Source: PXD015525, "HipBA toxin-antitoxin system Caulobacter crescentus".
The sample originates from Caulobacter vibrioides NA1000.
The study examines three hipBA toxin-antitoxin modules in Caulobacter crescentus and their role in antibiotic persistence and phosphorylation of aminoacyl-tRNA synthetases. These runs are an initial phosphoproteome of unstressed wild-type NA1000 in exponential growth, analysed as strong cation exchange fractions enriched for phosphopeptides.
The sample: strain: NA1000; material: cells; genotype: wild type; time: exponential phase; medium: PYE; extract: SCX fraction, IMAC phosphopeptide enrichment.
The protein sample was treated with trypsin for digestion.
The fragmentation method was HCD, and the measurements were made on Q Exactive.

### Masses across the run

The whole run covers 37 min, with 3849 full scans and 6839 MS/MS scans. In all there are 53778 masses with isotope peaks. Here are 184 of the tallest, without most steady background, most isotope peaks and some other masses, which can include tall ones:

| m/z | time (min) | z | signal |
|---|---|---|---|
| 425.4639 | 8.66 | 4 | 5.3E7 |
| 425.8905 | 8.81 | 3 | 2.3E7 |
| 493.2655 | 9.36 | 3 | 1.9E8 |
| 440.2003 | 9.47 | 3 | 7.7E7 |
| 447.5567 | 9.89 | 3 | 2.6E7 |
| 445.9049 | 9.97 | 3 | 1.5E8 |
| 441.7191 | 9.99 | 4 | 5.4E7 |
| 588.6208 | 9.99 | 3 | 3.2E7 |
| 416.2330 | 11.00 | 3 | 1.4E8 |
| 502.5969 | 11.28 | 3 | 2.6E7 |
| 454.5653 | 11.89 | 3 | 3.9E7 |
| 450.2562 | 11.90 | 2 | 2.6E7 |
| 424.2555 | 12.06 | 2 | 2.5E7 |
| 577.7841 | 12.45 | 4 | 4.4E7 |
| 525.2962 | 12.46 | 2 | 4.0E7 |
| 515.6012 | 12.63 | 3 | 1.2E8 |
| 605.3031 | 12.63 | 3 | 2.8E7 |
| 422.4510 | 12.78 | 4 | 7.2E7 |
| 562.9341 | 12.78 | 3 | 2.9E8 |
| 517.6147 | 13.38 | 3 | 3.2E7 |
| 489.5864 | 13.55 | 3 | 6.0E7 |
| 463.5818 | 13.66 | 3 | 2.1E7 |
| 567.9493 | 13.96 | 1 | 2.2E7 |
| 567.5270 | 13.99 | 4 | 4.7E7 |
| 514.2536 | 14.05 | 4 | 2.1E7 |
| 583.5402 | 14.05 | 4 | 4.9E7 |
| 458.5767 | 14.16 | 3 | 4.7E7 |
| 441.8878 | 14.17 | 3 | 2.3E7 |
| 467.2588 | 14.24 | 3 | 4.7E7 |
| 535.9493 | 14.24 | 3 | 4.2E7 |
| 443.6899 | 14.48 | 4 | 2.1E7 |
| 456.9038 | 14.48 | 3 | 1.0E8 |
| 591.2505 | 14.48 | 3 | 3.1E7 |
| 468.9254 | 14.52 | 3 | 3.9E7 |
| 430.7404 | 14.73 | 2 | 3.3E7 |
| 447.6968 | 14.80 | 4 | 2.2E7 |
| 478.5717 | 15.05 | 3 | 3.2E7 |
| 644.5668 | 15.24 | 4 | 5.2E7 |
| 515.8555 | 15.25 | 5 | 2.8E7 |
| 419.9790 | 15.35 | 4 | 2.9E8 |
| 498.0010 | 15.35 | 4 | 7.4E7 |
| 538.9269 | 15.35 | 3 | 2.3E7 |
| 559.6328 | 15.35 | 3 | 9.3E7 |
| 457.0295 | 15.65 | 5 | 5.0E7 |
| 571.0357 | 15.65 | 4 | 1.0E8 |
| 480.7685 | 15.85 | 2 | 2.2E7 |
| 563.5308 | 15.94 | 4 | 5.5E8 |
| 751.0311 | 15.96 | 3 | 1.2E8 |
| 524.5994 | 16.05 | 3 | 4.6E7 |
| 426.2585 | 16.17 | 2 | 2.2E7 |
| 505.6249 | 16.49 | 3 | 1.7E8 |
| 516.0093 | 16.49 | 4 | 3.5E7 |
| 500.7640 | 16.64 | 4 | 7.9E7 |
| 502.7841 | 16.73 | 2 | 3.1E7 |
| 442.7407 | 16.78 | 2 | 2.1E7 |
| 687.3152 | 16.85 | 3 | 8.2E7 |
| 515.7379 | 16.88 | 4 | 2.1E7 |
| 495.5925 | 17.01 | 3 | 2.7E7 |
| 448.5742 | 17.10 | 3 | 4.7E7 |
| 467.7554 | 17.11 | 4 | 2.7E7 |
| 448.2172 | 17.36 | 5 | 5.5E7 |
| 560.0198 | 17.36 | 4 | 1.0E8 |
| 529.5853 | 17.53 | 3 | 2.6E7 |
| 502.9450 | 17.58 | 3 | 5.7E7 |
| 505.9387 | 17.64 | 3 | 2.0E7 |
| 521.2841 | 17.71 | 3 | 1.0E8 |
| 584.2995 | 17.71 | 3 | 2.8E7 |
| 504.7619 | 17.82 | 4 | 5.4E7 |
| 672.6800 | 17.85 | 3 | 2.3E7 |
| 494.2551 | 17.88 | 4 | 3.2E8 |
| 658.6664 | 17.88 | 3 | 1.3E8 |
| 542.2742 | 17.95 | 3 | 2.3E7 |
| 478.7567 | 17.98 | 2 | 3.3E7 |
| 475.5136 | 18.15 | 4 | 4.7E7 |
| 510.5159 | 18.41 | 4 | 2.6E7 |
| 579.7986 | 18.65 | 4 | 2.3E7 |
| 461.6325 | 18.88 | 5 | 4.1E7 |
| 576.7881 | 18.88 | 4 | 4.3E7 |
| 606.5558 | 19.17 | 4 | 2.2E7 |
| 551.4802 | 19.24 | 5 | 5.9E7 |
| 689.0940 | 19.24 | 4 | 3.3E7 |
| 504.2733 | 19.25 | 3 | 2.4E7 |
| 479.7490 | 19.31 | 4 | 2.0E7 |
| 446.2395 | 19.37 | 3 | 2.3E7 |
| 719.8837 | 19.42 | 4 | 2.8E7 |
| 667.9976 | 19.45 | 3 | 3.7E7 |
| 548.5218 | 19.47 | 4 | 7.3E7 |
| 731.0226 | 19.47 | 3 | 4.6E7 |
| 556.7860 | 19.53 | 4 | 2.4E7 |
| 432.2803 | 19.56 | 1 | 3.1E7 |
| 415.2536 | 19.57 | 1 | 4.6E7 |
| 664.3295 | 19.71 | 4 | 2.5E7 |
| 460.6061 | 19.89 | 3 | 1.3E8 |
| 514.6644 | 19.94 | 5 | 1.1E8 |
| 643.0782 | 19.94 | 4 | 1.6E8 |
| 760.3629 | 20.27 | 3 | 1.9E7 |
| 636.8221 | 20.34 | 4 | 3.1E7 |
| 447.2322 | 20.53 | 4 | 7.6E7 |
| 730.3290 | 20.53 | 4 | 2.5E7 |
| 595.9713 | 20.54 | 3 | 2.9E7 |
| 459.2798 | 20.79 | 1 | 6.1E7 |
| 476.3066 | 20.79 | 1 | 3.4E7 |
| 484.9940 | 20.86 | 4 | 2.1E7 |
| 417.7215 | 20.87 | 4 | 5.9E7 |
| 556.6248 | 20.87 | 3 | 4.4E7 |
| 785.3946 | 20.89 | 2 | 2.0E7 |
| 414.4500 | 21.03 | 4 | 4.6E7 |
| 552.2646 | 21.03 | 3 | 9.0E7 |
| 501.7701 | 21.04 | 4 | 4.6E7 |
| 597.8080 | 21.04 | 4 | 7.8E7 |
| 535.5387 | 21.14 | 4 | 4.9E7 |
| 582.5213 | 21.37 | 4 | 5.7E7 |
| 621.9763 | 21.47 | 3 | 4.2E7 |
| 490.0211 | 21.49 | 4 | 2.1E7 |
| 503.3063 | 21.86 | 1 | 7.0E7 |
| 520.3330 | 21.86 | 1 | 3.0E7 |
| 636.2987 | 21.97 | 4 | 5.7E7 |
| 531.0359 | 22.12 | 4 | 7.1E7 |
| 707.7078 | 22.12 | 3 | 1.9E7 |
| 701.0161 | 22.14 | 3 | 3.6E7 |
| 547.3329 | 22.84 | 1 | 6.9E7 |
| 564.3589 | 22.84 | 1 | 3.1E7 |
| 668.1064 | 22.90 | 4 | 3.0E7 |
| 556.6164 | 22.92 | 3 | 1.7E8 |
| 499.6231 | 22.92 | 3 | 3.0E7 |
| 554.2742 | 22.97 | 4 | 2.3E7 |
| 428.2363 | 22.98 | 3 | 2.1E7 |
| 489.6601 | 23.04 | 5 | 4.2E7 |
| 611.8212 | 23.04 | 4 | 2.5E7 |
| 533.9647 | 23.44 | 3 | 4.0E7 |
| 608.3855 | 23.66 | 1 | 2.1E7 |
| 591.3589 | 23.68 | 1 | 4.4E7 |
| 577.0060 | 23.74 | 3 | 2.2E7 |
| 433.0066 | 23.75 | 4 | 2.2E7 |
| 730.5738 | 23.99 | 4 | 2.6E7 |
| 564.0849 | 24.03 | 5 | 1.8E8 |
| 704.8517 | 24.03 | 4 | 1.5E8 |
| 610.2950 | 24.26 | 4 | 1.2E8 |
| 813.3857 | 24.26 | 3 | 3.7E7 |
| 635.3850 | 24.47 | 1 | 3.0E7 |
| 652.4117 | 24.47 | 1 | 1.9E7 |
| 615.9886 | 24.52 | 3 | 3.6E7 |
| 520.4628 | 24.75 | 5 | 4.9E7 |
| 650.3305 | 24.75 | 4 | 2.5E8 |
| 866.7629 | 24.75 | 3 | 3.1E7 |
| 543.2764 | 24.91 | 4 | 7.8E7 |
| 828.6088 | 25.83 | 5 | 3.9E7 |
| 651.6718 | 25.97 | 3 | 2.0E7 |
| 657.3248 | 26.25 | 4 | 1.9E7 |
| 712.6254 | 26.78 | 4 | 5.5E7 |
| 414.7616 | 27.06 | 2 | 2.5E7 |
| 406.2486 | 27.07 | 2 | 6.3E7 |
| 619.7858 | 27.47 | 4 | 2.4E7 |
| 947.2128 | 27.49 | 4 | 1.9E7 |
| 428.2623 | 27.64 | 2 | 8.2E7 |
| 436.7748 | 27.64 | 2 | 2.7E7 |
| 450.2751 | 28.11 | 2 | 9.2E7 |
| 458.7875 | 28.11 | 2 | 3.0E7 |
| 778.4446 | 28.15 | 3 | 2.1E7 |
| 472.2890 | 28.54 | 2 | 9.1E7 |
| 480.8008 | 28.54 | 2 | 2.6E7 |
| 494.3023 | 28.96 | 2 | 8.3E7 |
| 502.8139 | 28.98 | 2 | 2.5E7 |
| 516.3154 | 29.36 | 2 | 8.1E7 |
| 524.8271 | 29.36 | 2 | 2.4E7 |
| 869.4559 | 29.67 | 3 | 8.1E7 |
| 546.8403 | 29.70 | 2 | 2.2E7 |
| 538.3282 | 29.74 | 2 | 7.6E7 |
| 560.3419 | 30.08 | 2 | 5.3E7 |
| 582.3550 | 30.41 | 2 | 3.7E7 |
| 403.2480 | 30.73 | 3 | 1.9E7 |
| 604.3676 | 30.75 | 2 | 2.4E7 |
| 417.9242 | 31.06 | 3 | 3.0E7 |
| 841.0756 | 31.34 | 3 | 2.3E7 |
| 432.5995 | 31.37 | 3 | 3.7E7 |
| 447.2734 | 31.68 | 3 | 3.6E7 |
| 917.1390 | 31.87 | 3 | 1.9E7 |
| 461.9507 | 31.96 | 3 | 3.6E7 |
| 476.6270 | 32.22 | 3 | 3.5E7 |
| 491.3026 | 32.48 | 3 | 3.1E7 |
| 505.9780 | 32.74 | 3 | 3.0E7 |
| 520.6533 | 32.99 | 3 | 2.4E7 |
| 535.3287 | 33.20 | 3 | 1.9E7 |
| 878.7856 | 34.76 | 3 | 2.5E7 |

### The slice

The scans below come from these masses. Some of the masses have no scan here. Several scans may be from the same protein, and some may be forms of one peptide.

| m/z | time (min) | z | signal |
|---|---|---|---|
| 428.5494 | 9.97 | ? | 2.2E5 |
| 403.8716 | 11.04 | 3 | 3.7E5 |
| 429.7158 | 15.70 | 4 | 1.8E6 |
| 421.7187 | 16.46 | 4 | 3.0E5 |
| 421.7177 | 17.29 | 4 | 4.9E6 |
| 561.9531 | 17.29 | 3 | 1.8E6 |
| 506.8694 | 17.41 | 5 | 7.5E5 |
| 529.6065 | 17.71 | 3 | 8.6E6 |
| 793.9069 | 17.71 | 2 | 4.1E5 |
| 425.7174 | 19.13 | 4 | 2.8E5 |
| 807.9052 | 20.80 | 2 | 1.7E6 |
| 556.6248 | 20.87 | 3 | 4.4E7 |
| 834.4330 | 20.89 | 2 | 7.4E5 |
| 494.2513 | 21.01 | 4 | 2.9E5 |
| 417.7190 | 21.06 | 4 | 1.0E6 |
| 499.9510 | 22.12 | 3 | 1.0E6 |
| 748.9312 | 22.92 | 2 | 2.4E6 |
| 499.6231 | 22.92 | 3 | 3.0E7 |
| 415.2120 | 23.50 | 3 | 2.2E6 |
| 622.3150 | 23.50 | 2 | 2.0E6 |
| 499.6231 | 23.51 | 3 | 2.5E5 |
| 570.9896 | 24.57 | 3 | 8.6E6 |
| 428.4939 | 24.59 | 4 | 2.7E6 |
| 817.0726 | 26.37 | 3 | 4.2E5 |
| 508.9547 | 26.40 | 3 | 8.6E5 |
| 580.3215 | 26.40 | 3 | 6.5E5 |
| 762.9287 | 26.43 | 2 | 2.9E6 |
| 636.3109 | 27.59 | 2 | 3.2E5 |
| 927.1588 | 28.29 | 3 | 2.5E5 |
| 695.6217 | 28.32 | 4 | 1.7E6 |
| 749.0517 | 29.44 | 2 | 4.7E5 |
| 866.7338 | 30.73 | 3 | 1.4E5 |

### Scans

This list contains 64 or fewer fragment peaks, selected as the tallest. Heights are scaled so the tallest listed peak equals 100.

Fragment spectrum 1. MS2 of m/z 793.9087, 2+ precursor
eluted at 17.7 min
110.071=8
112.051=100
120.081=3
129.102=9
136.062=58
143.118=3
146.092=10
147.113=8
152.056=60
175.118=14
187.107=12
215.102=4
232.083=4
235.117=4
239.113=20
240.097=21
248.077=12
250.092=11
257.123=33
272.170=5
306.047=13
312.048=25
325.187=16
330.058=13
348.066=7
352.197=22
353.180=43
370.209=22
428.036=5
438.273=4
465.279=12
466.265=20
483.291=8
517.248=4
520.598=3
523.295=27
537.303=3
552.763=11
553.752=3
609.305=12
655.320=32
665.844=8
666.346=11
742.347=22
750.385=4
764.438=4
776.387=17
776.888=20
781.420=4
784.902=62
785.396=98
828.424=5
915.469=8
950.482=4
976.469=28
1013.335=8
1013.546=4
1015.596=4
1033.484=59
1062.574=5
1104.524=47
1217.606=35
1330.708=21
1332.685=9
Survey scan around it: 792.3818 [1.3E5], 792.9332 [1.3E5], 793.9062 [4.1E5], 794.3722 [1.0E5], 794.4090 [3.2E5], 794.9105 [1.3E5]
Assignments: {"y1": 175.118, "y5": 655.320, "y6": 742.347, "y8": 976.469, "y9": 1033.484, "y9++": 517.248, "y10": 1104.524, "y10++": 552.763, "y11": 1217.606, "y11++": 609.305, "y12": 1330.708, "y12++": 665.844, "b2": 257.123, "b3": 370.209, "b4": 483.291, "b2-H2O": 239.113, "b2-NH3": 240.097, "b3-H2O": 352.197, "b3-NH3": 353.180, "b4-H2O": 465.279, "b4-NH3": 466.265, "b5-NH3": 537.303, "b8-NH3": 828.424, "b9-NH3": 915.469, "parent-H2O++": 784.902, "parent-NH3++": 785.396, "PH internal": 235.117, "Imm-H": 110.071, "y12++ isotope": 666.346}
Proposed sequence: QQIIAGPHSPGYYR
Confidence: very strong, 99%
From: Zinc metalloprotease (CCNA_03619, A0A0H3CCN8)

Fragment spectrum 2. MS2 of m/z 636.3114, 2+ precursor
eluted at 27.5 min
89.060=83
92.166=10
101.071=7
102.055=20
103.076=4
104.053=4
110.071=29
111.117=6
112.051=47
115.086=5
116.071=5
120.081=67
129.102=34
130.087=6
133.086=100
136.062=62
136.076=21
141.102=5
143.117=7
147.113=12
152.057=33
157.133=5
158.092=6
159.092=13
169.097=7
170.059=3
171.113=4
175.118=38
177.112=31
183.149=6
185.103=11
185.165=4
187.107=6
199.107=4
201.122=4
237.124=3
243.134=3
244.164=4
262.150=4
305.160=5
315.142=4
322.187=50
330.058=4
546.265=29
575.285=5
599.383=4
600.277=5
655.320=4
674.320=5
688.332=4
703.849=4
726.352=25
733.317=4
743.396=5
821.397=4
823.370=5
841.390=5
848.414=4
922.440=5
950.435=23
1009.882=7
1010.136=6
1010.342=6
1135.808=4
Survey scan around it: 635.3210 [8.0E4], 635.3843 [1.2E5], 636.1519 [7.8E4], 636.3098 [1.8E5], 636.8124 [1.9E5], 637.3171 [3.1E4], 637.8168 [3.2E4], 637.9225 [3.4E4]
Assignments: {"y1": 175.118, "y2": 322.187, "y5": 655.320, "y6": 726.352, "y7": 841.390, "b1": 185.103, "b4": 546.265, "b6": 674.320, "b7": 821.397, "b8": 950.435, "y1-NH3": 158.092, "y2-NH3": 305.160, "y7-H2O": 823.370, "y8-H2O": 922.440, "b2-NH3": 315.142, "b5-NH3": 600.277, "Imm-E": 102.055, "Imm-F": 120.081}
Proposed sequence: (+27.99)-RFVDAGFEFR
Confidence: strong, 85%
From: Zinc metalloprotease (CCNA_03619, A0A0H3CCN8)

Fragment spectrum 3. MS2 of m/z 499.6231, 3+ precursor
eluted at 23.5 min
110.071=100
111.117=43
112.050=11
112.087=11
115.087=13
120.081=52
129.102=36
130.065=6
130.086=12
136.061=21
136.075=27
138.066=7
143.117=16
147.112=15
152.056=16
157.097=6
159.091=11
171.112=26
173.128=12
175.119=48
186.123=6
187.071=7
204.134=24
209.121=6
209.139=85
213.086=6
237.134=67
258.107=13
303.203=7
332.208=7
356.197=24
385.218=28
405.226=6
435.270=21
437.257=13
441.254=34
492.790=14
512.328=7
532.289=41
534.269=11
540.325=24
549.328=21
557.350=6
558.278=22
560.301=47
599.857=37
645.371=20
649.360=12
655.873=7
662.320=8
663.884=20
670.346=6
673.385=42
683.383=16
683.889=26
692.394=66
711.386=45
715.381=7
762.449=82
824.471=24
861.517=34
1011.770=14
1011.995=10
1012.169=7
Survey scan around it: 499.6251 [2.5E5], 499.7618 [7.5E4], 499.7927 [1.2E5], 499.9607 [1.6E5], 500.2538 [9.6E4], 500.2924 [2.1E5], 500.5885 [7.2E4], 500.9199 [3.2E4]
Assignments: {"y1": 147.112, "y2": 204.134, "y3": 303.203, "y6": 560.301, "y7": 673.385, "b5": 441.254, "b6": 540.325, "b8": 711.386, "b8++": 356.197, "b9": 824.471, "y1-H2O": 129.102, "y1-NH3": 130.086, "y2-H2O": 186.123, "a6": 512.328, "Imm-R-NH3": 112.087}
Proposed sequence: RGVGAVNGLLGEAVGK
Confidence: very strong, 99%
From: Zinc metalloprotease (CCNA_03619, A0A0H3CCN8)

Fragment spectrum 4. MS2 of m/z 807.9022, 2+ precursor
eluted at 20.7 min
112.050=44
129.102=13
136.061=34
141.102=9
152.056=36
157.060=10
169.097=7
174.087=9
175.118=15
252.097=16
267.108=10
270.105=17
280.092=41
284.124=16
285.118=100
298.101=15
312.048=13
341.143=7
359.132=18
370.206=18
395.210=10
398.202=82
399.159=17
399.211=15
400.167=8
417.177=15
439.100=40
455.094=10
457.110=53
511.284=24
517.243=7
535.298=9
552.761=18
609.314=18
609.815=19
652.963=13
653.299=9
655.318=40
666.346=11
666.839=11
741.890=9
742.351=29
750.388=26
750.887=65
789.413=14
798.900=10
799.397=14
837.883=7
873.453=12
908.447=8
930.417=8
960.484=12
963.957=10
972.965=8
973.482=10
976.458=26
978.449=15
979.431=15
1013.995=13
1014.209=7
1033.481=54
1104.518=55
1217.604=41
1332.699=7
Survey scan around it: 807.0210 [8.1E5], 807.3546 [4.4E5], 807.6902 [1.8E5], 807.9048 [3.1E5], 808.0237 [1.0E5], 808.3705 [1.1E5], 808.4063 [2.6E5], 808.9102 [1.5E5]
Compared with scan 1, this peptide measures about 27.99 Da heavier. The peaks in common include scan 1's y5, y6, y8, y9, y9++, y10, y10++ and y11. Shifted by that mass: scan 1's b2 to 285.118, b3 to 398.202, b4 to 511.284.
Assignments: {"y1": 175.118, "y5": 655.318, "y6": 742.351, "y8": 976.458, "y9": 1033.481, "y9++": 517.243, "y10": 1104.518, "y10++": 552.761, "y11": 1217.604, "b1": 157.060, "b2": 285.118, "b3": 398.202, "b4": 511.284, "b8": 873.453, "b9": 960.484, "b2-H2O": 267.108, "a3": 370.206, "parent-H2O++": 798.900, "parent-NH3++": 799.397}
Proposed sequence: (+27.99)-QQIIAGPHSPGYYR
Confidence: strong, 90%
From: Zinc metalloprotease (CCNA_03619, A0A0H3CCN8)

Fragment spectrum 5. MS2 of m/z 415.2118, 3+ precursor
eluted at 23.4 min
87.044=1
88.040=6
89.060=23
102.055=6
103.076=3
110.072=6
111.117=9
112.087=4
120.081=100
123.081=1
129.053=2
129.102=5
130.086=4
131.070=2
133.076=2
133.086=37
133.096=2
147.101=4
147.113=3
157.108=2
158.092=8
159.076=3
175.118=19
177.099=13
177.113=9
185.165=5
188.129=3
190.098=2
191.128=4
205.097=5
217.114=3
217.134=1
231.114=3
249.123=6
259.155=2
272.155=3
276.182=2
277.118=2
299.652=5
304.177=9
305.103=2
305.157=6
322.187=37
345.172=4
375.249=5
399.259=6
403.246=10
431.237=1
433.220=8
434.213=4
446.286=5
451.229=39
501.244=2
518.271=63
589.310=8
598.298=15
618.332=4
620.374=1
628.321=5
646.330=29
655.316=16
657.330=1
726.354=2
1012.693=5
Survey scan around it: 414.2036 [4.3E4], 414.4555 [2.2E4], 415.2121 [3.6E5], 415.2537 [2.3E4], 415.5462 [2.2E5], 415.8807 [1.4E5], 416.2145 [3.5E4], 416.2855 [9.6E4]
Against scan 2, this peptide measures about 27.99 Da lighter. Shared peaks include scan 2's y1, y2, y5 and y6. Moved by the same mass: that scan's b4 to 518.271, b6 to 646.330.
Assignments: {"y1": 175.118, "y2": 322.187, "y3": 451.229, "y4": 598.298, "y4++": 299.652, "y5": 655.316, "y6": 726.354, "b2": 304.177, "b3": 403.246, "b4": 518.271, "b5": 589.310, "b6": 646.330, "y1-H2O": 157.108, "y1-NH3": 158.092, "y2-NH3": 305.157, "y3-H2O": 433.220, "y3-H2O++": 217.114, "b4-NH3": 501.244, "b6-H2O": 628.321, "a2": 276.182, "a3": 375.249, "a6": 618.332, "GF internal": 205.097, "FE-CO internal": 249.123, "FE internal": 277.118, "Imm-D": 88.040, "Imm-E": 102.055, "Imm-R-NH3": 112.087, "Imm-F": 120.081}
Proposed sequence: RFVDAGFEFR
Confidence: very strong, 99%
From: Zinc metalloprotease (CCNA_03619, A0A0H3CCN8)

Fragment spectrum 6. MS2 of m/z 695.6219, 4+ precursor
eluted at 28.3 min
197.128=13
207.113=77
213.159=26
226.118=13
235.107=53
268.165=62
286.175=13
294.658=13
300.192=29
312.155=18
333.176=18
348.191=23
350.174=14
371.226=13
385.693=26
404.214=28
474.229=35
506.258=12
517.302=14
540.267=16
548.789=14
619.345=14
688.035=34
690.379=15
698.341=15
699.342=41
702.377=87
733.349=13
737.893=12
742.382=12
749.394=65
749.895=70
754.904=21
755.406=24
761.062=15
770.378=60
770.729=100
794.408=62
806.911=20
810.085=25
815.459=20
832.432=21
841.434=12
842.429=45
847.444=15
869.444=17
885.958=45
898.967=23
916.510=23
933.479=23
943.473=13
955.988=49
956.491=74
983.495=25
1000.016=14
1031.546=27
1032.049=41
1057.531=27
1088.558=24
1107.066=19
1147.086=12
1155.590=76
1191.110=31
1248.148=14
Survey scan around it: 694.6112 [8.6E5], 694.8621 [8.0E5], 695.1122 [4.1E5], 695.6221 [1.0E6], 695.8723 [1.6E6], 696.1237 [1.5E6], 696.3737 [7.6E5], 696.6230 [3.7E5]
Assignments: {"y3": 333.176, "y4": 404.214, "y5": 517.302, "y7": 702.377, "y8": 815.459, "y9": 916.510, "y10": 1031.546, "y11": 1088.558, "y16++": 885.958, "y17++": 943.473, "y18++": 1000.016, "y19++": 1057.531, "y20++": 1107.066, "y21++": 1155.590, "y21+++": 770.729, "y22++": 1191.110, "y22+++": 794.408, "b3": 286.175, "y21-NH3++": 1147.086, "b3-H2O": 268.165, "SVI internal": 300.192, "PVD internal": 312.155, "SVIA internal": 371.226, "PVDLD internal": 540.267}
Proposed sequence: VSVIAPVDLDHREFLGDTIGQIAGEK
Confidence: very strong, 99%
From: Dihydrofolate synthase/folylpolyglutamate synthase (CCNA_03655, A0A0H3CDY1)

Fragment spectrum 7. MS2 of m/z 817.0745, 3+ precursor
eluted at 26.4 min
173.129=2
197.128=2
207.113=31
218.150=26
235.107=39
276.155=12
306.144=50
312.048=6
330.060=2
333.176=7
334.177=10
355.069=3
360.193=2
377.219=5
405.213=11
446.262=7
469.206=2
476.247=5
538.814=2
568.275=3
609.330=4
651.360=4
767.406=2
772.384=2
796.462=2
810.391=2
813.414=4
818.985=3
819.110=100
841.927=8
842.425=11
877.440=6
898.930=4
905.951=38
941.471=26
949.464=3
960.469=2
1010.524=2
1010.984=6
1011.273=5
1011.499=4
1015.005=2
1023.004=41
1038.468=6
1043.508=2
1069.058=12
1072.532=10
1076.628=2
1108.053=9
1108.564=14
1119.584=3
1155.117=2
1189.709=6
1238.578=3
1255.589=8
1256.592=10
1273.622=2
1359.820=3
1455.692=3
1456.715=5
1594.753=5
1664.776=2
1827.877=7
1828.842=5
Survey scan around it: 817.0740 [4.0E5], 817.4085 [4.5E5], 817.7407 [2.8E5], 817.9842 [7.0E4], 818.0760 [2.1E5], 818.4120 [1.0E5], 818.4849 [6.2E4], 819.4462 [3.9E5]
Assignments: {"y2": 218.150, "y3": 333.176, "y4": 446.262, "y5": 609.330, "y6": 772.384, "y8": 1043.508, "y10": 1255.589, "y12": 1455.692, "y14++": 813.414, "y15++": 841.927, "y16++": 877.440, "y17++": 905.951, "y18++": 941.471, "y19++": 1023.004, "y20++": 1072.532, "y21++": 1108.053, "b2": 235.107, "b3": 306.144, "b4": 405.213, "b5": 568.275, "y10-NH3": 1238.578, "a2": 207.113, "a4": 377.219, "YAV internal": 334.177, "y15++ isotope": 842.425, "y21++ isotope": 1108.564, "y10 isotope": 1256.592}
Proposed sequence: AYAVYAGAGGLSLPDRDYYLDAK
Confidence: very strong, 99%
From: Zinc metalloprotease (CCNA_03619, A0A0H3CCN8)

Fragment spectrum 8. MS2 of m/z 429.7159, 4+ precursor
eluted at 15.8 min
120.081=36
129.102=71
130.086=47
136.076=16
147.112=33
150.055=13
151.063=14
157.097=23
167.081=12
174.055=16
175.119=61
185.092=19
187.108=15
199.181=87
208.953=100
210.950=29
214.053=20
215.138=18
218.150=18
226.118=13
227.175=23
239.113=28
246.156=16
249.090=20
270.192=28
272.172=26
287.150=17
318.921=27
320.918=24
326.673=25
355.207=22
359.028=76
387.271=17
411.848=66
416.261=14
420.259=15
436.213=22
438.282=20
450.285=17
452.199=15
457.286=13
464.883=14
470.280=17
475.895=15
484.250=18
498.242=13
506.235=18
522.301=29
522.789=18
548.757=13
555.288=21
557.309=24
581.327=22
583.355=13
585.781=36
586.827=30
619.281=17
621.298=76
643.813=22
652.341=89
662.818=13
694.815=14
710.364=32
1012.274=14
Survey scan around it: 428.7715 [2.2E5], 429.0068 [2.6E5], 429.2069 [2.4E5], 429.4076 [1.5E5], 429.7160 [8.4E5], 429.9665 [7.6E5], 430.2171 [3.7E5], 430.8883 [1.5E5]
Assignments: {"y1": 147.112, "y2": 218.150, "y3": 355.207, "y4": 484.250, "y5": 555.288, "y6": 652.341, "y6++": 326.673, "y10++": 585.781, "y11++": 621.298, "y12++": 694.815, "b2": 227.175, "y1-H2O": 129.102, "y1-NH3": 130.086, "y9-NH3++": 548.757, "y12-CH4SO++": 662.818, "a2": 199.181, "PAEHA internal": 506.235}
Proposed sequence: LLTM(+15.99)AGW(+31.99)DKPAEHAK
Confidence: strong, 85%
From: Zinc metalloprotease (CCNA_03619, A0A0H3CCN8)

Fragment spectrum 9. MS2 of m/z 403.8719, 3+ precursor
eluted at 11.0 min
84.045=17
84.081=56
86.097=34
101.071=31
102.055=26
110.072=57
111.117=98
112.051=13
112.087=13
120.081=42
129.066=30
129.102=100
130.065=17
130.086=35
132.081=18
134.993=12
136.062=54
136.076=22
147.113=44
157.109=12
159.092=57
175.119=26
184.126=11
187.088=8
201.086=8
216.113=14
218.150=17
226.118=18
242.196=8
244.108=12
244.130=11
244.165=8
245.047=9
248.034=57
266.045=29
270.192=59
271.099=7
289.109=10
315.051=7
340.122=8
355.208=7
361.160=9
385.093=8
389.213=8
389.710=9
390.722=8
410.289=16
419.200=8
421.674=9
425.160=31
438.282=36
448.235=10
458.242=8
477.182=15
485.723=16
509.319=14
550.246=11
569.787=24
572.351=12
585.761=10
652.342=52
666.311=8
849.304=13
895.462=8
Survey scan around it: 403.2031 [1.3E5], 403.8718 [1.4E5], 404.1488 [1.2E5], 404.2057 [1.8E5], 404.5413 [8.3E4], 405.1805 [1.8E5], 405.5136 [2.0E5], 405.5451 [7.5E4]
Relative to scan 8, the neutral mass is about 506.24 Da lighter. The peaks in common include that scan's y1, y2, y3 and y6.
Assignments: {"y1": 147.113, "y2": 218.150, "y3": 355.208, "y6": 652.342, "y7++": 390.722, "y8": 895.462, "y8++": 448.235, "y10++": 569.787, "b2": 129.066, "y1-H2O": 129.102, "y1-NH3": 130.086, "b8-H2O++": 419.200, "a2": 101.071, "Imm-E-H2O": 84.045, "Imm-K-NH3": 84.081, "Imm-E": 102.055, "Imm-H": 110.072, "Imm-W": 159.092}
Proposed sequence: AGWDKPAEHAK
Confidence: very strong, 99%
From: Zinc metalloprotease (CCNA_03619, A0A0H3CCN8)

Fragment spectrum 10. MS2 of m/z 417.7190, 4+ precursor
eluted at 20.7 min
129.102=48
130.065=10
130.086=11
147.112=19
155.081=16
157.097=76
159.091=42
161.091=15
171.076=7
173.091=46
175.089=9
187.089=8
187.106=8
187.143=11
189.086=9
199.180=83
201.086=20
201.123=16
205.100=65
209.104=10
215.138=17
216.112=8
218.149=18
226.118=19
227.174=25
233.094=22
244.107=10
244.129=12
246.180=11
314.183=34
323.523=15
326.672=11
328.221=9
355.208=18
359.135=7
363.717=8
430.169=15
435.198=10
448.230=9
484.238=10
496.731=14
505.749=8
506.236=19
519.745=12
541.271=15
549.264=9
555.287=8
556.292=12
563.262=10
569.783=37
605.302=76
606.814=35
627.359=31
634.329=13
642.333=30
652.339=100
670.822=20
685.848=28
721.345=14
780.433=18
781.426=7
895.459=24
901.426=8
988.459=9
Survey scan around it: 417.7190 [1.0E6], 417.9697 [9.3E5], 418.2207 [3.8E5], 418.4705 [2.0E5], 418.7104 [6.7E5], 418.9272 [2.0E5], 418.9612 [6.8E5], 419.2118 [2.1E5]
Compared with scan 9, the neutral mass is about 458.25 Da heavier. Shared peaks include that scan's y1, y2, y3, y6, y8, y8++ and y10++.
Assignments: {"y1": 147.112, "y2": 218.149, "y3": 355.208, "y5": 555.287, "y6": 652.339, "y6++": 326.672, "y7": 780.433, "y8": 895.459, "y8++": 448.230, "y9++": 541.271, "y10++": 569.783, "y11++": 605.302, "y12++": 670.822, "y13++": 721.345, "b2": 227.174, "b3": 328.221, "b13+++": 484.238, "y1-H2O": 129.102, "y1-NH3": 130.086, "y2-NH3": 201.123, "y6-H2O": 634.329, "a2": 199.180, "AE-CO internal": 173.091, "LT-CO internal": 187.143, "AE internal": 201.086, "TM-CO internal": 205.100, "HA internal": 209.104, "LT internal": 215.138, "GW-CO internal": 216.112, "TM internal": 233.094, "GW internal": 244.107, "DK internal": 244.129, "GWD internal": 359.135, "AGWD internal": 430.169, "PAEH internal": 435.198, "PAEHA internal": 506.236, "Imm-W": 159.091}
Proposed sequence: LLTMAGWDKPAEHAK
Confidence: very strong, 99%
From: Zinc metalloprotease (CCNA_03619, A0A0H3CCN8)

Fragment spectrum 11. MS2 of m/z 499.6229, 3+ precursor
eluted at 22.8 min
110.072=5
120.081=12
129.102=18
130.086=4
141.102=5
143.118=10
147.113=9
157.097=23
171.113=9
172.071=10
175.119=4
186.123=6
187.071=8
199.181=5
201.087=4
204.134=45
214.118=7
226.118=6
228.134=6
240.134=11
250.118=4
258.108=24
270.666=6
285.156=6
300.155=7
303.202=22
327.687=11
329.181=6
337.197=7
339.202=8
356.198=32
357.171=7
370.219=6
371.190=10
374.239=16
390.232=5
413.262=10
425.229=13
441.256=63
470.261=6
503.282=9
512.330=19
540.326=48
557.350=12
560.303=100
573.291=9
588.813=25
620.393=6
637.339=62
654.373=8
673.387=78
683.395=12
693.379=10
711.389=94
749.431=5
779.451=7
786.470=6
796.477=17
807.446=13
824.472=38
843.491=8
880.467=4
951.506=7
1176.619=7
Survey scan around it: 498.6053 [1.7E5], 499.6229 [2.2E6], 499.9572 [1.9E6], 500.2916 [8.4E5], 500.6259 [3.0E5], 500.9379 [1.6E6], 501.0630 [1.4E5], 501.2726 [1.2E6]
The same precursor as scan 3. Recurring here: scan 3's b8, b8++, b9, y1, y2, y3, y6 and y7.
Assignments: {"y1": 147.113, "y2": 204.134, "y3": 303.202, "y4": 374.239, "y5": 503.282, "y6": 560.303, "y7": 673.387, "y7++": 337.197, "y8": 786.470, "y9": 843.491, "b4": 370.219, "b5": 441.256, "b6": 540.326, "b6++": 270.666, "b7": 654.373, "b7++": 327.687, "b8": 711.389, "b8++": 356.198, "b9": 824.472, "y1-H2O": 129.102, "y1-NH3": 130.086, "y2-H2O": 186.123, "b7-NH3": 637.339, "b8-H2O": 693.379, "b9-NH3": 807.446, "a5": 413.262, "a6": 512.330, "a8": 683.395, "a9": 796.477, "AV-CO internal": 143.118, "GV internal": 157.097, "AV internal": 171.113, "NG internal": 172.071, "GE internal": 187.071, "EA internal": 201.087, "VN internal": 214.118, "VGA internal": 228.134, "GEA internal": 258.108, "AVN internal": 285.156, "LGE internal": 300.155, "LGEA internal": 371.190}
Proposed sequence: RGVGAVNGLLGEAVGK
Confidence: very strong, 99%
From: Zinc metalloprotease (CCNA_03619, A0A0H3CCN8)

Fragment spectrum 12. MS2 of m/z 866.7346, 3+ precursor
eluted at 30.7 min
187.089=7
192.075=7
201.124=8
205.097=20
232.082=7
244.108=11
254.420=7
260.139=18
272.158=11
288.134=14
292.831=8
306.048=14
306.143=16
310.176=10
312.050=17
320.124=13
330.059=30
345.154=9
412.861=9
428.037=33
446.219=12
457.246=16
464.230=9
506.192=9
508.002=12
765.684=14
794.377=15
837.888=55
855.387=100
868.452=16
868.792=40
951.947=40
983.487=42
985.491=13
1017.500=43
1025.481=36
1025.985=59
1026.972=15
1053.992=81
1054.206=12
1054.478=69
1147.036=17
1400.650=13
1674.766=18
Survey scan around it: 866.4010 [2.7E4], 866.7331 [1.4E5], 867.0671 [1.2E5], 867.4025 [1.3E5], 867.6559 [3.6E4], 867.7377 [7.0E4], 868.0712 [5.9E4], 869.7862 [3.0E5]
Assignments: {"y2": 310.176, "y3": 457.246, "y7": 855.387, "y8": 983.487, "y14++": 794.377, "y15": 1674.766, "y15++": 837.888, "y17++": 951.947, "y18++": 1025.481, "y19++": 1053.992, "y20++": 1147.036, "b2": 205.097, "b3": 306.143, "b2-H2O": 187.089, "b3-H2O": 288.134, "LS internal": 201.124, "WG internal": 244.108, "GFD internal": 320.124, "y18++ isotope": 1025.985}
Proposed sequence: FGTWGFDLSGMDTTVKPGEDFYK
Confidence: very strong, 99%
From: Zinc metalloprotease (CCNA_03619, A0A0H3CCN8)

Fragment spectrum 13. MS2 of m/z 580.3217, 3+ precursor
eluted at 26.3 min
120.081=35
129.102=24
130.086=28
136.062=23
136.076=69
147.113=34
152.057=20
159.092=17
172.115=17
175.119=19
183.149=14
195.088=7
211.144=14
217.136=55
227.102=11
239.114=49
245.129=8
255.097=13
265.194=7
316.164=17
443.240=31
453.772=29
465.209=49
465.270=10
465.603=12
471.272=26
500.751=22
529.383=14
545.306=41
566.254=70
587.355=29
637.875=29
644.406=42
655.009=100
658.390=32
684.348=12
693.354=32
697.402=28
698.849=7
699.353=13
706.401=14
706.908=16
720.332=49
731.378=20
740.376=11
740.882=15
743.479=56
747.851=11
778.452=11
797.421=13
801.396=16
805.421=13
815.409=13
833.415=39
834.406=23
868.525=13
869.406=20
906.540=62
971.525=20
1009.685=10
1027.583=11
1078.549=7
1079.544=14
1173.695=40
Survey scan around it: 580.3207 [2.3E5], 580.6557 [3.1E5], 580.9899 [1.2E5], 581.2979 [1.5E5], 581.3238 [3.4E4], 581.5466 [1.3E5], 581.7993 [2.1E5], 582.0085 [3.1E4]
Assignments: {"y1": 147.113, "y4": 529.383, "y4++": 265.194, "y5": 644.406, "y6": 743.479, "y7": 906.540, "y7++": 453.772, "y10": 1173.695, "y10++": 587.355, "y11++": 637.875, "y12++": 706.401, "y12+++": 471.272, "b4": 465.209, "b5": 566.254, "b7": 720.332, "b8": 833.415, "b13++": 740.376, "y1-H2O": 129.102, "y1-NH3": 130.086, "y12-H2O++": 697.402, "b8-H2O": 815.409, "b13-H2O++": 731.378, "a8": 805.421, "HT internal": 239.114, "Imm-Y": 136.076, "y12++ isotope": 706.908, "b13++ isotope": 740.882}
Proposed sequence: (+27.99)-DAIHTPGIYVDRLIK
Confidence: moderate, 75%
From: Succinyl-CoA:3-ketoacid-coenzyme A transferase subunit A (CCNA_00206, A0A0H3C5D7), if the peptide is right

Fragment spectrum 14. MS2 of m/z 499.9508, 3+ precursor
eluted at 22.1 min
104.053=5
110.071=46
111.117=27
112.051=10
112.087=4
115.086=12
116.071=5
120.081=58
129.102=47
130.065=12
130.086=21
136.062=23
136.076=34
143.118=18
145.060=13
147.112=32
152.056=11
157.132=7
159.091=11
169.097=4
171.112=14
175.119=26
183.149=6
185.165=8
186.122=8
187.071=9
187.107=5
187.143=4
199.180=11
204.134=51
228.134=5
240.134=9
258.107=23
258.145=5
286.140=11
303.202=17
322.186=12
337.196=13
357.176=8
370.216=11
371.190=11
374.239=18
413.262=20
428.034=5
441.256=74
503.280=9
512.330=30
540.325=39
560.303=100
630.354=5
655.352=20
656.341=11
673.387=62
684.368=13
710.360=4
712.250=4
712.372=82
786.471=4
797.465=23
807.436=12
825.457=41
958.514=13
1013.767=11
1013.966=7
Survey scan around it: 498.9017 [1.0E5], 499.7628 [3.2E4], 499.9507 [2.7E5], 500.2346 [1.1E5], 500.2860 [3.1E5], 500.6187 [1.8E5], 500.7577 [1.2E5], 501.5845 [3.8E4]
Against scan 3, the neutral mass is about 0.98 Da heavier. The peaks in common include scan 3's b5, b6, y1, y2, y3, y6 and y7. Shifted by that mass: that scan's b8 to 712.372, b9 to 825.457.
Assignments: {"y1": 147.112, "y2": 204.134, "y3": 303.202, "y4": 374.239, "y5": 503.280, "y6": 560.303, "y7": 673.387, "y7++": 337.196, "y8": 786.471, "y10": 958.514, "b4": 370.216, "b5": 441.256, "b6": 540.325, "b7": 655.352, "b8": 712.372, "b9": 825.457, "y1-H2O": 129.102, "y1-NH3": 130.086, "y2-H2O": 186.122, "y2-NH3": 187.107, "a5": 413.262, "a6": 512.330, "a9": 797.465, "AV-CO internal": 143.118, "AV internal": 171.112, "GE internal": 187.071, "VGA internal": 228.134, "GEA internal": 258.107, "AVN(+0.98) internal": 286.140, "GEAV internal": 357.176, "LGEA internal": 371.190, "Imm-R-NH3": 112.087}
Proposed sequence: RGVGAVN(+0.98)GLLGEAVGK
Confidence: very strong, 99%
From: Zinc metalloprotease (CCNA_03619, A0A0H3CCN8)

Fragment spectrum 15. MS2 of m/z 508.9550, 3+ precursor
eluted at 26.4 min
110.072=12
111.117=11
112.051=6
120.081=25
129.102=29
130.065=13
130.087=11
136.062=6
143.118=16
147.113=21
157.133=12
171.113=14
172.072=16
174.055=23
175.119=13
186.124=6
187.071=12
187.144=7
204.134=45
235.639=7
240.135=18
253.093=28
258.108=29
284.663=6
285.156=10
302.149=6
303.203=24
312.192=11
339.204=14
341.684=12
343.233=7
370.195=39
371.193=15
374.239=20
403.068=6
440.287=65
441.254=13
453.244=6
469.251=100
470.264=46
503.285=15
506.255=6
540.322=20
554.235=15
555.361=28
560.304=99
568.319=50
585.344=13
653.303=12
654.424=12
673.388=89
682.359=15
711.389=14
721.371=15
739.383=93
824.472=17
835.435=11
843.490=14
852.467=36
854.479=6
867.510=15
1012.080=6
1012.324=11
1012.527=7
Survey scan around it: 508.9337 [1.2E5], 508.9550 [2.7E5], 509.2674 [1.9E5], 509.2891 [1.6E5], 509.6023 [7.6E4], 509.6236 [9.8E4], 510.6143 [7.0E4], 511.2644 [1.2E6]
Relative to scan 3, this peptide measures about 28.00 Da heavier. The peaks in common include that scan's y1, y2, y3, y6 and y7. Moved by the same mass, divided by the ion's charge: that scan's b5 to 469.251, b6 to 568.319, b8 to 739.383, b8++ to 370.195, b9 to 852.467.
Assignments: {"y1": 147.113, "y2": 204.134, "y3": 303.203, "y4": 374.239, "y5": 503.285, "y6": 560.304, "y7": 673.388, "y9": 843.490, "b5": 469.251, "b6": 568.319, "b6++": 284.663, "b7": 682.359, "b7++": 341.684, "b8": 739.383, "b8++": 370.195, "b9": 852.467, "y1-H2O": 129.102, "y1-NH3": 130.087, "y2-H2O": 186.124, "y10-H2O++": 470.264, "b8-H2O": 721.371, "b9-NH3": 835.435, "a5": 441.254, "a6": 540.322, "a8": 711.389, "a9": 824.472, "AV-CO internal": 143.118, "AV internal": 171.113, "NG internal": 172.072, "GE internal": 187.071, "GEA internal": 258.108, "AVN internal": 285.156, "LGEA internal": 371.193}
Proposed sequence: (+27.99)-RGVGAVNGLLGEAVGK
Confidence: weak, 60%
From: Zinc metalloprotease (CCNA_03619, A0A0H3CCN8), if the peptide is right

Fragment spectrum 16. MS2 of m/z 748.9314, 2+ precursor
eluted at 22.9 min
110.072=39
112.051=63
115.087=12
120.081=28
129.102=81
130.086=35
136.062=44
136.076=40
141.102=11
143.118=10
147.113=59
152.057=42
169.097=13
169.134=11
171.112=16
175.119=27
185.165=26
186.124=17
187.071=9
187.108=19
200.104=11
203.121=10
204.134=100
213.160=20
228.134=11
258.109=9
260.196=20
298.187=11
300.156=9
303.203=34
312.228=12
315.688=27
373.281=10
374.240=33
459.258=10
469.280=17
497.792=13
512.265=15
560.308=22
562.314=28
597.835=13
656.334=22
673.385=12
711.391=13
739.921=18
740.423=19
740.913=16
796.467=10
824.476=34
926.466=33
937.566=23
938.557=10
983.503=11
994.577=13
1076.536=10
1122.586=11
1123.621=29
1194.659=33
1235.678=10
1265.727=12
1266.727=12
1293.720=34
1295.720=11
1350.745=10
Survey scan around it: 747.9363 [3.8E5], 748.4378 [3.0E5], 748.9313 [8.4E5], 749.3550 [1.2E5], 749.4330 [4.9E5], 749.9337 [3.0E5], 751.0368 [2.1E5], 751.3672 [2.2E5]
The same neutral mass as scan 3, at another charge. Recurring here: that scan's b8, b9, y1, y2, y3, y6 and y7.
Assignments: {"y1": 147.113, "y2": 204.134, "y3": 303.203, "y4": 374.240, "y6": 560.308, "y7": 673.385, "b8": 711.391, "b9": 824.476, "b10": 937.566, "b10++": 469.280, "b11": 994.577, "b11++": 497.792, "b12": 1123.621, "b12++": 562.314, "b13": 1194.659, "b13++": 597.835, "b14": 1293.720, "b15": 1350.745, "y1-H2O": 129.102, "y1-NH3": 130.086, "y2-H2O": 186.124, "y2-NH3": 187.108, "y14-H2O": 1265.727, "parent-H2O++": 739.921, "parent-NH3++": 740.423, "AV-CO internal": 143.118, "AV internal": 171.112, "GE internal": 187.071, "VGA internal": 228.134, "GEA internal": 258.109, "LGE internal": 300.156, "y14-H2O isotope": 1266.727}
Proposed sequence: RGVGAVNGLLGEAVGK
Confidence: very strong, 99%
From: Zinc metalloprotease (CCNA_03619, A0A0H3CCN8)

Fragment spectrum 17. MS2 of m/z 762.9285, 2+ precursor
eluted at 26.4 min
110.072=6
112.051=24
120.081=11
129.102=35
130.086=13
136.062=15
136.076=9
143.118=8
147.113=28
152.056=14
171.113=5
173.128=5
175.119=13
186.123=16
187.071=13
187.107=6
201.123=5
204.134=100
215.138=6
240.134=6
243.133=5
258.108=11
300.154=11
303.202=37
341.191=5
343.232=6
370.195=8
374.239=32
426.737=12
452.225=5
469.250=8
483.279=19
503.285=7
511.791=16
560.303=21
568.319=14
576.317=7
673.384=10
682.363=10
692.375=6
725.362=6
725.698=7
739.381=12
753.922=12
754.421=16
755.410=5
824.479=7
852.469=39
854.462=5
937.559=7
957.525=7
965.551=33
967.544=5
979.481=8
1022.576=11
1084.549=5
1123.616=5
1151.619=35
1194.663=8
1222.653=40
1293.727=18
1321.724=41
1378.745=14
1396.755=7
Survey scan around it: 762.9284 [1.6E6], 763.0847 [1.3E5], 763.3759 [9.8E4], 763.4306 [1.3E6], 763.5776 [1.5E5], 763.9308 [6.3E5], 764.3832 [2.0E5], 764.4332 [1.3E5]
Compared with scan 16, the neutral mass is about 27.99 Da heavier. The peaks in common include scan 16's y1, y2, y3, y4, y6 and y7. Moved by the same mass, divided by the ion's charge: scan 16's b8 to 739.381, b9 to 852.469, b10 to 965.551, b10++ to 483.279, b11 to 1022.576.
Assignments: {"y1": 147.113, "y2": 204.134, "y3": 303.202, "y4": 374.239, "y5": 503.285, "y6": 560.303, "y7": 673.384, "b3": 341.191, "b5": 469.250, "b6": 568.319, "b7": 682.363, "b8": 739.381, "b8++": 370.195, "b9": 852.469, "b9++": 426.737, "b10": 965.551, "b10++": 483.279, "b11": 1022.576, "b11++": 511.791, "b12": 1151.619, "b12++": 576.317, "b13": 1222.653, "b14": 1321.724, "b15": 1378.745, "y1-H2O": 129.102, "y1-NH3": 130.086, "y2-H2O": 186.123, "y2-NH3": 187.107, "b5-NH3": 452.225, "a10": 937.559, "a12": 1123.616, "a13": 1194.663, "a14": 1293.727, "parent-H2O++": 753.922, "parent-NH3++": 754.421, "AV-CO internal": 143.118, "AV internal": 171.113, "GE internal": 187.071, "GEA internal": 258.108, "LGE internal": 300.154}
Proposed sequence: (+27.99)-RGVGAVNGLLGEAVGK
Confidence: weak, 50%
From: Zinc metalloprotease (CCNA_03619, A0A0H3CCN8), if the peptide is right

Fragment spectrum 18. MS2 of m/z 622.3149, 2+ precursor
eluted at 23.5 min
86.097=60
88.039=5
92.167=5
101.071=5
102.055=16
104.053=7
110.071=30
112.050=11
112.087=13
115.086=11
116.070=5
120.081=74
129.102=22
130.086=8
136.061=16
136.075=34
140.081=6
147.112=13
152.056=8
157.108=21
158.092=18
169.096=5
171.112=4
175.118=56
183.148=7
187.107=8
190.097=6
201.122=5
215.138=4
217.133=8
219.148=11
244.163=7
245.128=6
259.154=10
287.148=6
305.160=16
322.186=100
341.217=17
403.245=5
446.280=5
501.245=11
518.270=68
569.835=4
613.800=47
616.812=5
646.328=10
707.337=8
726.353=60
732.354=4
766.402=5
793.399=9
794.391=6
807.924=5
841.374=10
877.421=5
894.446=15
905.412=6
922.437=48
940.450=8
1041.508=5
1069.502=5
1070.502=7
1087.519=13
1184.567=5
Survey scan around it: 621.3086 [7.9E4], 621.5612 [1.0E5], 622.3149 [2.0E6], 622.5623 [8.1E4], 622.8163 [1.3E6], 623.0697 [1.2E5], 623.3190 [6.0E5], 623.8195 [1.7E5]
Same neutral mass as scan 5, at another charge and at about the same time. Shared peaks include scan 5's b3, b4, b6, y1, y2 and y6.
Assignments: {"y1": 175.118, "y2": 322.186, "y6": 726.353, "y7": 841.374, "y8": 940.450, "y9": 1087.519, "b3": 403.245, "b4": 518.270, "b6": 646.328, "b7": 793.399, "b8": 922.437, "b9": 1069.502, "y1-H2O": 157.108, "y1-NH3": 158.092, "y2-NH3": 305.160, "y9-NH3": 1070.502, "b2-NH3": 287.148, "b4-NH3": 501.245, "b8-NH3": 905.412, "a8": 894.446, "a9": 1041.508, "parent-NH3++": 613.800, "Imm-D": 88.039, "Imm-E": 102.055, "Imm-R-NH3": 112.087, "Imm-F": 120.081}
Proposed sequence: RFVDAGFEFR
Confidence: very strong, 99%
From: Zinc metalloprotease (CCNA_03619, A0A0H3CCN8)

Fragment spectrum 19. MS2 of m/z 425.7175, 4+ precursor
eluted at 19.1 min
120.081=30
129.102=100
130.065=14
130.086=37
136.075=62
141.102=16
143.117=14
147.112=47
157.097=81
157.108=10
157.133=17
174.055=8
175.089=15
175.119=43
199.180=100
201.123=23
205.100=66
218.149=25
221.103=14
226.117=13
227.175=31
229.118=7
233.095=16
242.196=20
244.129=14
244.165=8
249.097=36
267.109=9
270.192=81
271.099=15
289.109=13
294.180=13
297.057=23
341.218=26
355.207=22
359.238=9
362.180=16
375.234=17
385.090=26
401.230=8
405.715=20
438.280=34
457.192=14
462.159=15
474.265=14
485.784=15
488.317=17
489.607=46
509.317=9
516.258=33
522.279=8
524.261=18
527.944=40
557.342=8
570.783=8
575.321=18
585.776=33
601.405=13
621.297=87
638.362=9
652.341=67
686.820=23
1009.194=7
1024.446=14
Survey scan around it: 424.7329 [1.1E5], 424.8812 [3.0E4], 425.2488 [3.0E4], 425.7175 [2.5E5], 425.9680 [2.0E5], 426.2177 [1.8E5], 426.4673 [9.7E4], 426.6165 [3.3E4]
Compared with scan 8, this peptide measures about 15.99 Da lighter. Shared peaks include that scan's b2, y1, y2, y3, y6, y10++ and y11++. Moved by the same mass, divided by the ion's charge: that scan's y12++ to 686.820.
Assignments: {"y1": 147.112, "y2": 218.149, "y3": 355.207, "y6": 652.341, "y10++": 585.776, "y11++": 621.297, "y12++": 686.820, "b2": 227.175, "y1-H2O": 129.102, "y1-NH3": 130.086, "y2-NH3": 201.123, "a2": 199.180, "AGW(+31.99)D internal": 462.159}
Proposed sequence: LLTMAGW(+31.99)DKPAEHAK
Confidence: strong, 85%
From: Zinc metalloprotease (CCNA_03619, A0A0H3CCN8)

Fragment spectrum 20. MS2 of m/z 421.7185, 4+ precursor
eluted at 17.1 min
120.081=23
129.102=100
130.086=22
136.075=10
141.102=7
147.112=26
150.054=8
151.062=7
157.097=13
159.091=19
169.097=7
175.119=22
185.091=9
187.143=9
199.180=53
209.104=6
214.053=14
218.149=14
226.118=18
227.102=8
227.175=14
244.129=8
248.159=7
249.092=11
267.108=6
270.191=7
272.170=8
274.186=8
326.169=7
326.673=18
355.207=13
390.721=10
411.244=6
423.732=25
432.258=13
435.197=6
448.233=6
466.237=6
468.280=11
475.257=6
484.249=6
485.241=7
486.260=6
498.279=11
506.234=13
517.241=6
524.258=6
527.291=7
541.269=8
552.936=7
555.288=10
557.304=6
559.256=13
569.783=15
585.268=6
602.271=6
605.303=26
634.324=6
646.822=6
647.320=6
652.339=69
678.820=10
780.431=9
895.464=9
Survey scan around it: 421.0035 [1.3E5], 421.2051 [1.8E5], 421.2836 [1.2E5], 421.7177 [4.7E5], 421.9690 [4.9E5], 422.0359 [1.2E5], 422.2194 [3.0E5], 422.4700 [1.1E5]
Against scan 10, the neutral mass is about 16.00 Da heavier. Shared peaks include that scan's y6, y6++, y7, y8, y8++, y9++, y10++ and y11++. Moved by the same mass, divided by the ion's charge: scan 10's y12++ to 678.820.
Assignments: {"y1": 147.112, "y2": 218.149, "y3": 355.207, "y4": 484.249, "y5": 555.288, "y6": 652.339, "y6++": 326.673, "y7": 780.431, "y7++": 390.721, "y8": 895.464, "y8++": 448.233, "y9++": 541.269, "y10++": 569.783, "y11++": 605.303, "y12++": 678.820, "y14+++": 524.258, "b2": 227.175, "b4": 475.257, "y1-H2O": 129.102, "y1-NH3": 130.086, "y4-H2O": 466.237, "y6-H2O": 634.324, "y12-CH4SO++": 646.822, "a2": 199.180, "PA-CO internal": 141.102, "PA internal": 169.097, "HA internal": 209.104, "DK internal": 244.129, "TM(+15.99) internal": 249.092, "EH internal": 267.108, "PAEH internal": 435.197, "PAEHA internal": 506.234, "Imm-W": 159.091, "y12-CH4SO++ isotope": 647.320}
Proposed sequence: LLTM(+15.99)AGWDKPAEHAK
Confidence: very strong, 99%
From: Zinc metalloprotease (CCNA_03619, A0A0H3CCN8)

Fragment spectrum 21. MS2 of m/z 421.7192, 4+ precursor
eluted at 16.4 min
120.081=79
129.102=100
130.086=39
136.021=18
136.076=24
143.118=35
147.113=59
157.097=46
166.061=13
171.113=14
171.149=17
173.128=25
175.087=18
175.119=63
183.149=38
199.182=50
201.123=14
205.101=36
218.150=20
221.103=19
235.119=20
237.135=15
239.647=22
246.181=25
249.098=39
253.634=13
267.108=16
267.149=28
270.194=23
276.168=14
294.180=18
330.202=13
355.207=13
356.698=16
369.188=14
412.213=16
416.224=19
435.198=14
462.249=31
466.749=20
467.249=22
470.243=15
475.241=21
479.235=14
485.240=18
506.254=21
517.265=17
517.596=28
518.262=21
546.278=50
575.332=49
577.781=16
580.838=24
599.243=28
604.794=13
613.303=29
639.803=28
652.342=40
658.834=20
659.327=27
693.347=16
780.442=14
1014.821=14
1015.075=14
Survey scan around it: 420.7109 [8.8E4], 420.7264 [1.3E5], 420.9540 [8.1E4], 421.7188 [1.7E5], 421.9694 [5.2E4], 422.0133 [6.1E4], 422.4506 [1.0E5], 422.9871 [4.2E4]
The same precursor as scan 20. Recurring here: that scan's y1, y2, y3, y6 and y7.
Assignments: {"y1": 147.113, "y2": 218.150, "y3": 355.207, "y6": 652.342, "y7": 780.442, "y1-H2O": 129.102, "y1-NH3": 130.086, "y2-NH3": 201.123, "a2": 199.182}
Proposed sequence: LLTM(+15.99)AGWDKPAEHAK
Confidence: moderate, 65%
Next best: LLTMAGW(+15.99)DKPAEHAK [very weak, 25%]
From: Zinc metalloprotease (CCNA_03619, A0A0H3CCN8)

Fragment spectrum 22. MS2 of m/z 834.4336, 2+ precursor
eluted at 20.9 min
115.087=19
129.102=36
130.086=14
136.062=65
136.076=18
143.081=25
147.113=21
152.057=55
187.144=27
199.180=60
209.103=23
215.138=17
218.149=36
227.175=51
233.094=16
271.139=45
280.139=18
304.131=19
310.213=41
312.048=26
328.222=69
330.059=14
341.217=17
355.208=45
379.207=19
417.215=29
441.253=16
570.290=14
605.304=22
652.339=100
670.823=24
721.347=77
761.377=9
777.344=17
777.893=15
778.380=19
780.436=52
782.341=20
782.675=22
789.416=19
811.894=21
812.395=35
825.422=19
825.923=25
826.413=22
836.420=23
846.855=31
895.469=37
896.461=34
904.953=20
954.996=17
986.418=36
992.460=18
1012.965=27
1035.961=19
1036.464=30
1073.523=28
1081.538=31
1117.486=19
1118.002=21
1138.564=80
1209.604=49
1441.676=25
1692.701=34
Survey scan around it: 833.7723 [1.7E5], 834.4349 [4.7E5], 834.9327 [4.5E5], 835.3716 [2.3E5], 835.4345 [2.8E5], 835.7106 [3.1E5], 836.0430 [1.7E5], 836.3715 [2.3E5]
The same neutral mass as scan 10, at another charge and at about the same time. Shared peaks include that scan's y2, y3, y6, y7, y8, y11++, y12++ and y13++.
Assignments: {"y1": 147.113, "y2": 218.149, "y3": 355.208, "y6": 652.339, "y7": 780.436, "y8": 895.469, "y9": 1081.538, "y10": 1138.564, "y11": 1209.604, "y11++": 605.304, "y12++": 670.823, "y13": 1441.676, "y13++": 721.347, "y14++": 777.893, "b2": 227.175, "b3": 328.222, "b14++": 761.377, "y1-H2O": 129.102, "y1-NH3": 130.086, "b3-H2O": 310.213, "b4-H2O": 441.253, "a2": 199.180, "parent-H2O++": 825.422, "parent-NH3++": 825.923, "LT-CO internal": 187.144, "HA internal": 209.103, "LT internal": 215.138, "TM internal": 233.094, "TMA internal": 304.131, "LTMA internal": 417.215}
Proposed sequence: LLTMAGWDKPAEHAK
Confidence: very strong, 99%
From: Zinc metalloprotease (CCNA_03619, A0A0H3CCN8)

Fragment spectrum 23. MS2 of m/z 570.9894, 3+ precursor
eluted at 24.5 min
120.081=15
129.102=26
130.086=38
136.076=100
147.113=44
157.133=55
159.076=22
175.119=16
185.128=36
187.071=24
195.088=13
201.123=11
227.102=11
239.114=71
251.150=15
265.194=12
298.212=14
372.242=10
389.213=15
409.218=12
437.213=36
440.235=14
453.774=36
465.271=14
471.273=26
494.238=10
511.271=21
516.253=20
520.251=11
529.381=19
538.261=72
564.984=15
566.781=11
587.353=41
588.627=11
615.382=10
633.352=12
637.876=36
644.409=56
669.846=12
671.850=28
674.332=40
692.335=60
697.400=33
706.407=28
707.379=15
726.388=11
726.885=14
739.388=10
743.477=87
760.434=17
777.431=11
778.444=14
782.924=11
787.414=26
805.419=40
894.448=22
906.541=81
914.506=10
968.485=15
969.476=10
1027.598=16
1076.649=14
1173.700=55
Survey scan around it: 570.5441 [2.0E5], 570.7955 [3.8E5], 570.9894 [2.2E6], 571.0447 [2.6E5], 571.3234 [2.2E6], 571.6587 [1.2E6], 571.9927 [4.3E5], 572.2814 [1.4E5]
Assignments: {"y1": 147.113, "y4": 529.381, "y4++": 265.194, "y5": 644.409, "y6": 743.477, "y6++": 372.242, "y7": 906.541, "y7++": 453.774, "y9": 1076.649, "y10": 1173.700, "y10++": 587.353, "y11++": 637.876, "y12++": 706.407, "y12+++": 471.273, "b2": 187.071, "b4": 437.213, "b5": 538.261, "b7": 692.335, "b8": 805.419, "b9": 968.485, "b12++": 669.846, "b13++": 726.388, "b14++": 782.924, "y1-H2O": 129.102, "y1-NH3": 130.086, "y12-H2O++": 697.400, "b5-H2O": 520.251, "b7-H2O": 674.332, "b8-H2O": 787.414, "a2": 159.076, "a4": 409.218, "parent-H2O+++": 564.984, "AI-CO internal": 157.133, "AI internal": 185.128, "HT internal": 239.114, "IH internal": 251.150, "Imm-Y": 136.076, "b13++ isotope": 726.885}
Proposed sequence: DAIHTPGIYVDRLIK
Confidence: very strong, 99%
From: Succinyl-CoA:3-ketoacid-coenzyme A transferase subunit A (CCNA_00206, A0A0H3C5D7)

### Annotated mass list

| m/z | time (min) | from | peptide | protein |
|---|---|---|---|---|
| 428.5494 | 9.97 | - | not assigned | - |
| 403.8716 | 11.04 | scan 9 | AGWDKPAEHAK | Zinc metalloprotease (A0A0H3CCN8) |
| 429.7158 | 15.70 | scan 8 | LLTM(+15.99)AGW(+31.99)DKPAEHAK | Zinc metalloprotease (A0A0H3CCN8) |
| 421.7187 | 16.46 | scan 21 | LLTM(+15.99)AGWDKPAEHAK (site uncertain) | Zinc metalloprotease (A0A0H3CCN8) |
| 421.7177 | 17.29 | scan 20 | LLTM(+15.99)AGWDKPAEHAK | Zinc metalloprotease (A0A0H3CCN8) |
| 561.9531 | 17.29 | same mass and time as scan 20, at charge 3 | LLTM(+15.99)AGWDKPAEHAK | Zinc metalloprotease (A0A0H3CCN8) |
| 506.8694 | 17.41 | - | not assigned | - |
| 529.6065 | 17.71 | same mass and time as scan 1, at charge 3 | QQIIAGPHSPGYYR | Zinc metalloprotease (A0A0H3CCN8) |
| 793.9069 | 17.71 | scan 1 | QQIIAGPHSPGYYR | Zinc metalloprotease (A0A0H3CCN8) |
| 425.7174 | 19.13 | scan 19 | LLTMAGW(+31.99)DKPAEHAK | Zinc metalloprotease (A0A0H3CCN8) |
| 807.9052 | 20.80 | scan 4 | (+27.99)-QQIIAGPHSPGYYR | Zinc metalloprotease (A0A0H3CCN8) |
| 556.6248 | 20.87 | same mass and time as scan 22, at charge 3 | LLTMAGWDKPAEHAK | Zinc metalloprotease (A0A0H3CCN8) |
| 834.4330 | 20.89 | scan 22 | LLTMAGWDKPAEHAK | Zinc metalloprotease (A0A0H3CCN8) |
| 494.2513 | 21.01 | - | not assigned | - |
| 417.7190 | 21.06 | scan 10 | LLTMAGWDKPAEHAK | Zinc metalloprotease (A0A0H3CCN8) |
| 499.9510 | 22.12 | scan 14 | RGVGAVN(+0.98)GLLGEAVGK | Zinc metalloprotease (A0A0H3CCN8) |
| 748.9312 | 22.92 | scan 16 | RGVGAVNGLLGEAVGK | Zinc metalloprotease (A0A0H3CCN8) |
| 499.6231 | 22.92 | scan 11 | RGVGAVNGLLGEAVGK | Zinc metalloprotease (A0A0H3CCN8) |
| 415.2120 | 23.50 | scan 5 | RFVDAGFEFR | Zinc metalloprotease (A0A0H3CCN8) |
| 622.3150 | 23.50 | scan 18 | RFVDAGFEFR | Zinc metalloprotease (A0A0H3CCN8) |
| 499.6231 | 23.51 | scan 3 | RGVGAVNGLLGEAVGK | Zinc metalloprotease (A0A0H3CCN8) |
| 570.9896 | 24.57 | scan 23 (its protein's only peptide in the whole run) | DAIHTPGIYVDRLIK | Succinyl-CoA:3-ketoacid-coenzyme A transferase subunit A (A0A0H3C5D7) (rests on one peptide) |
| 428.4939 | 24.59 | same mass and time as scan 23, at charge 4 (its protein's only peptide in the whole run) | DAIHTPGIYVDRLIK | Succinyl-CoA:3-ketoacid-coenzyme A transferase subunit A (A0A0H3C5D7) (rests on one peptide) |
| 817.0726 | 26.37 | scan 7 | AYAVYAGAGGLSLPDRDYYLDAK | Zinc metalloprotease (A0A0H3CCN8) |
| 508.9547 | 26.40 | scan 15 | (+27.99)-RGVGAVNGLLGEAVGK (uncertain) | Zinc metalloprotease (A0A0H3CCN8), if the peptide is right |
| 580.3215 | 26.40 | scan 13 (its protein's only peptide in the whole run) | (+27.99)-DAIHTPGIYVDRLIK (uncertain) | Succinyl-CoA:3-ketoacid-coenzyme A transferase subunit A (A0A0H3C5D7), if the peptide is right (rests on one peptide) |
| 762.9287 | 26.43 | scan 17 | (+27.99)-RGVGAVNGLLGEAVGK (uncertain) | Zinc metalloprotease (A0A0H3CCN8), if the peptide is right |
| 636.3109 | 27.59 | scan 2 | (+27.99)-RFVDAGFEFR | Zinc metalloprotease (A0A0H3CCN8) |
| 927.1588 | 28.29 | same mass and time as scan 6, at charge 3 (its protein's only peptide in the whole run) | VSVIAPVDLDHREFLGDTIGQIAGEK | Dihydrofolate synthase/folylpolyglutamate synthase (A0A0H3CDY1) (rests on one peptide) |
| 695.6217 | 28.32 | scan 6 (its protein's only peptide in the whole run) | VSVIAPVDLDHREFLGDTIGQIAGEK | Dihydrofolate synthase/folylpolyglutamate synthase (A0A0H3CDY1) (rests on one peptide) |
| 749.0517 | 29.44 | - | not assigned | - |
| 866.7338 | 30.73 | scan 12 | FGTWGFDLSGMDTTVKPGEDFYK | Zinc metalloprotease (A0A0H3CCN8) |

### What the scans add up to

- Scans 1, 2, 3, 4, 5, 7, 8, 9, 10, 11, 12, 14, 16, 18, 19, 20, 21 and 22: 7 peptides of Zinc metalloprotease (CCNA_03619, A0A0H3CCN8). These scans cover residues 60-82, 201-223, 238-252, 352-361, 377-392 and 659-672 of its 706 residues. Scans 15 and 17 may belong here too.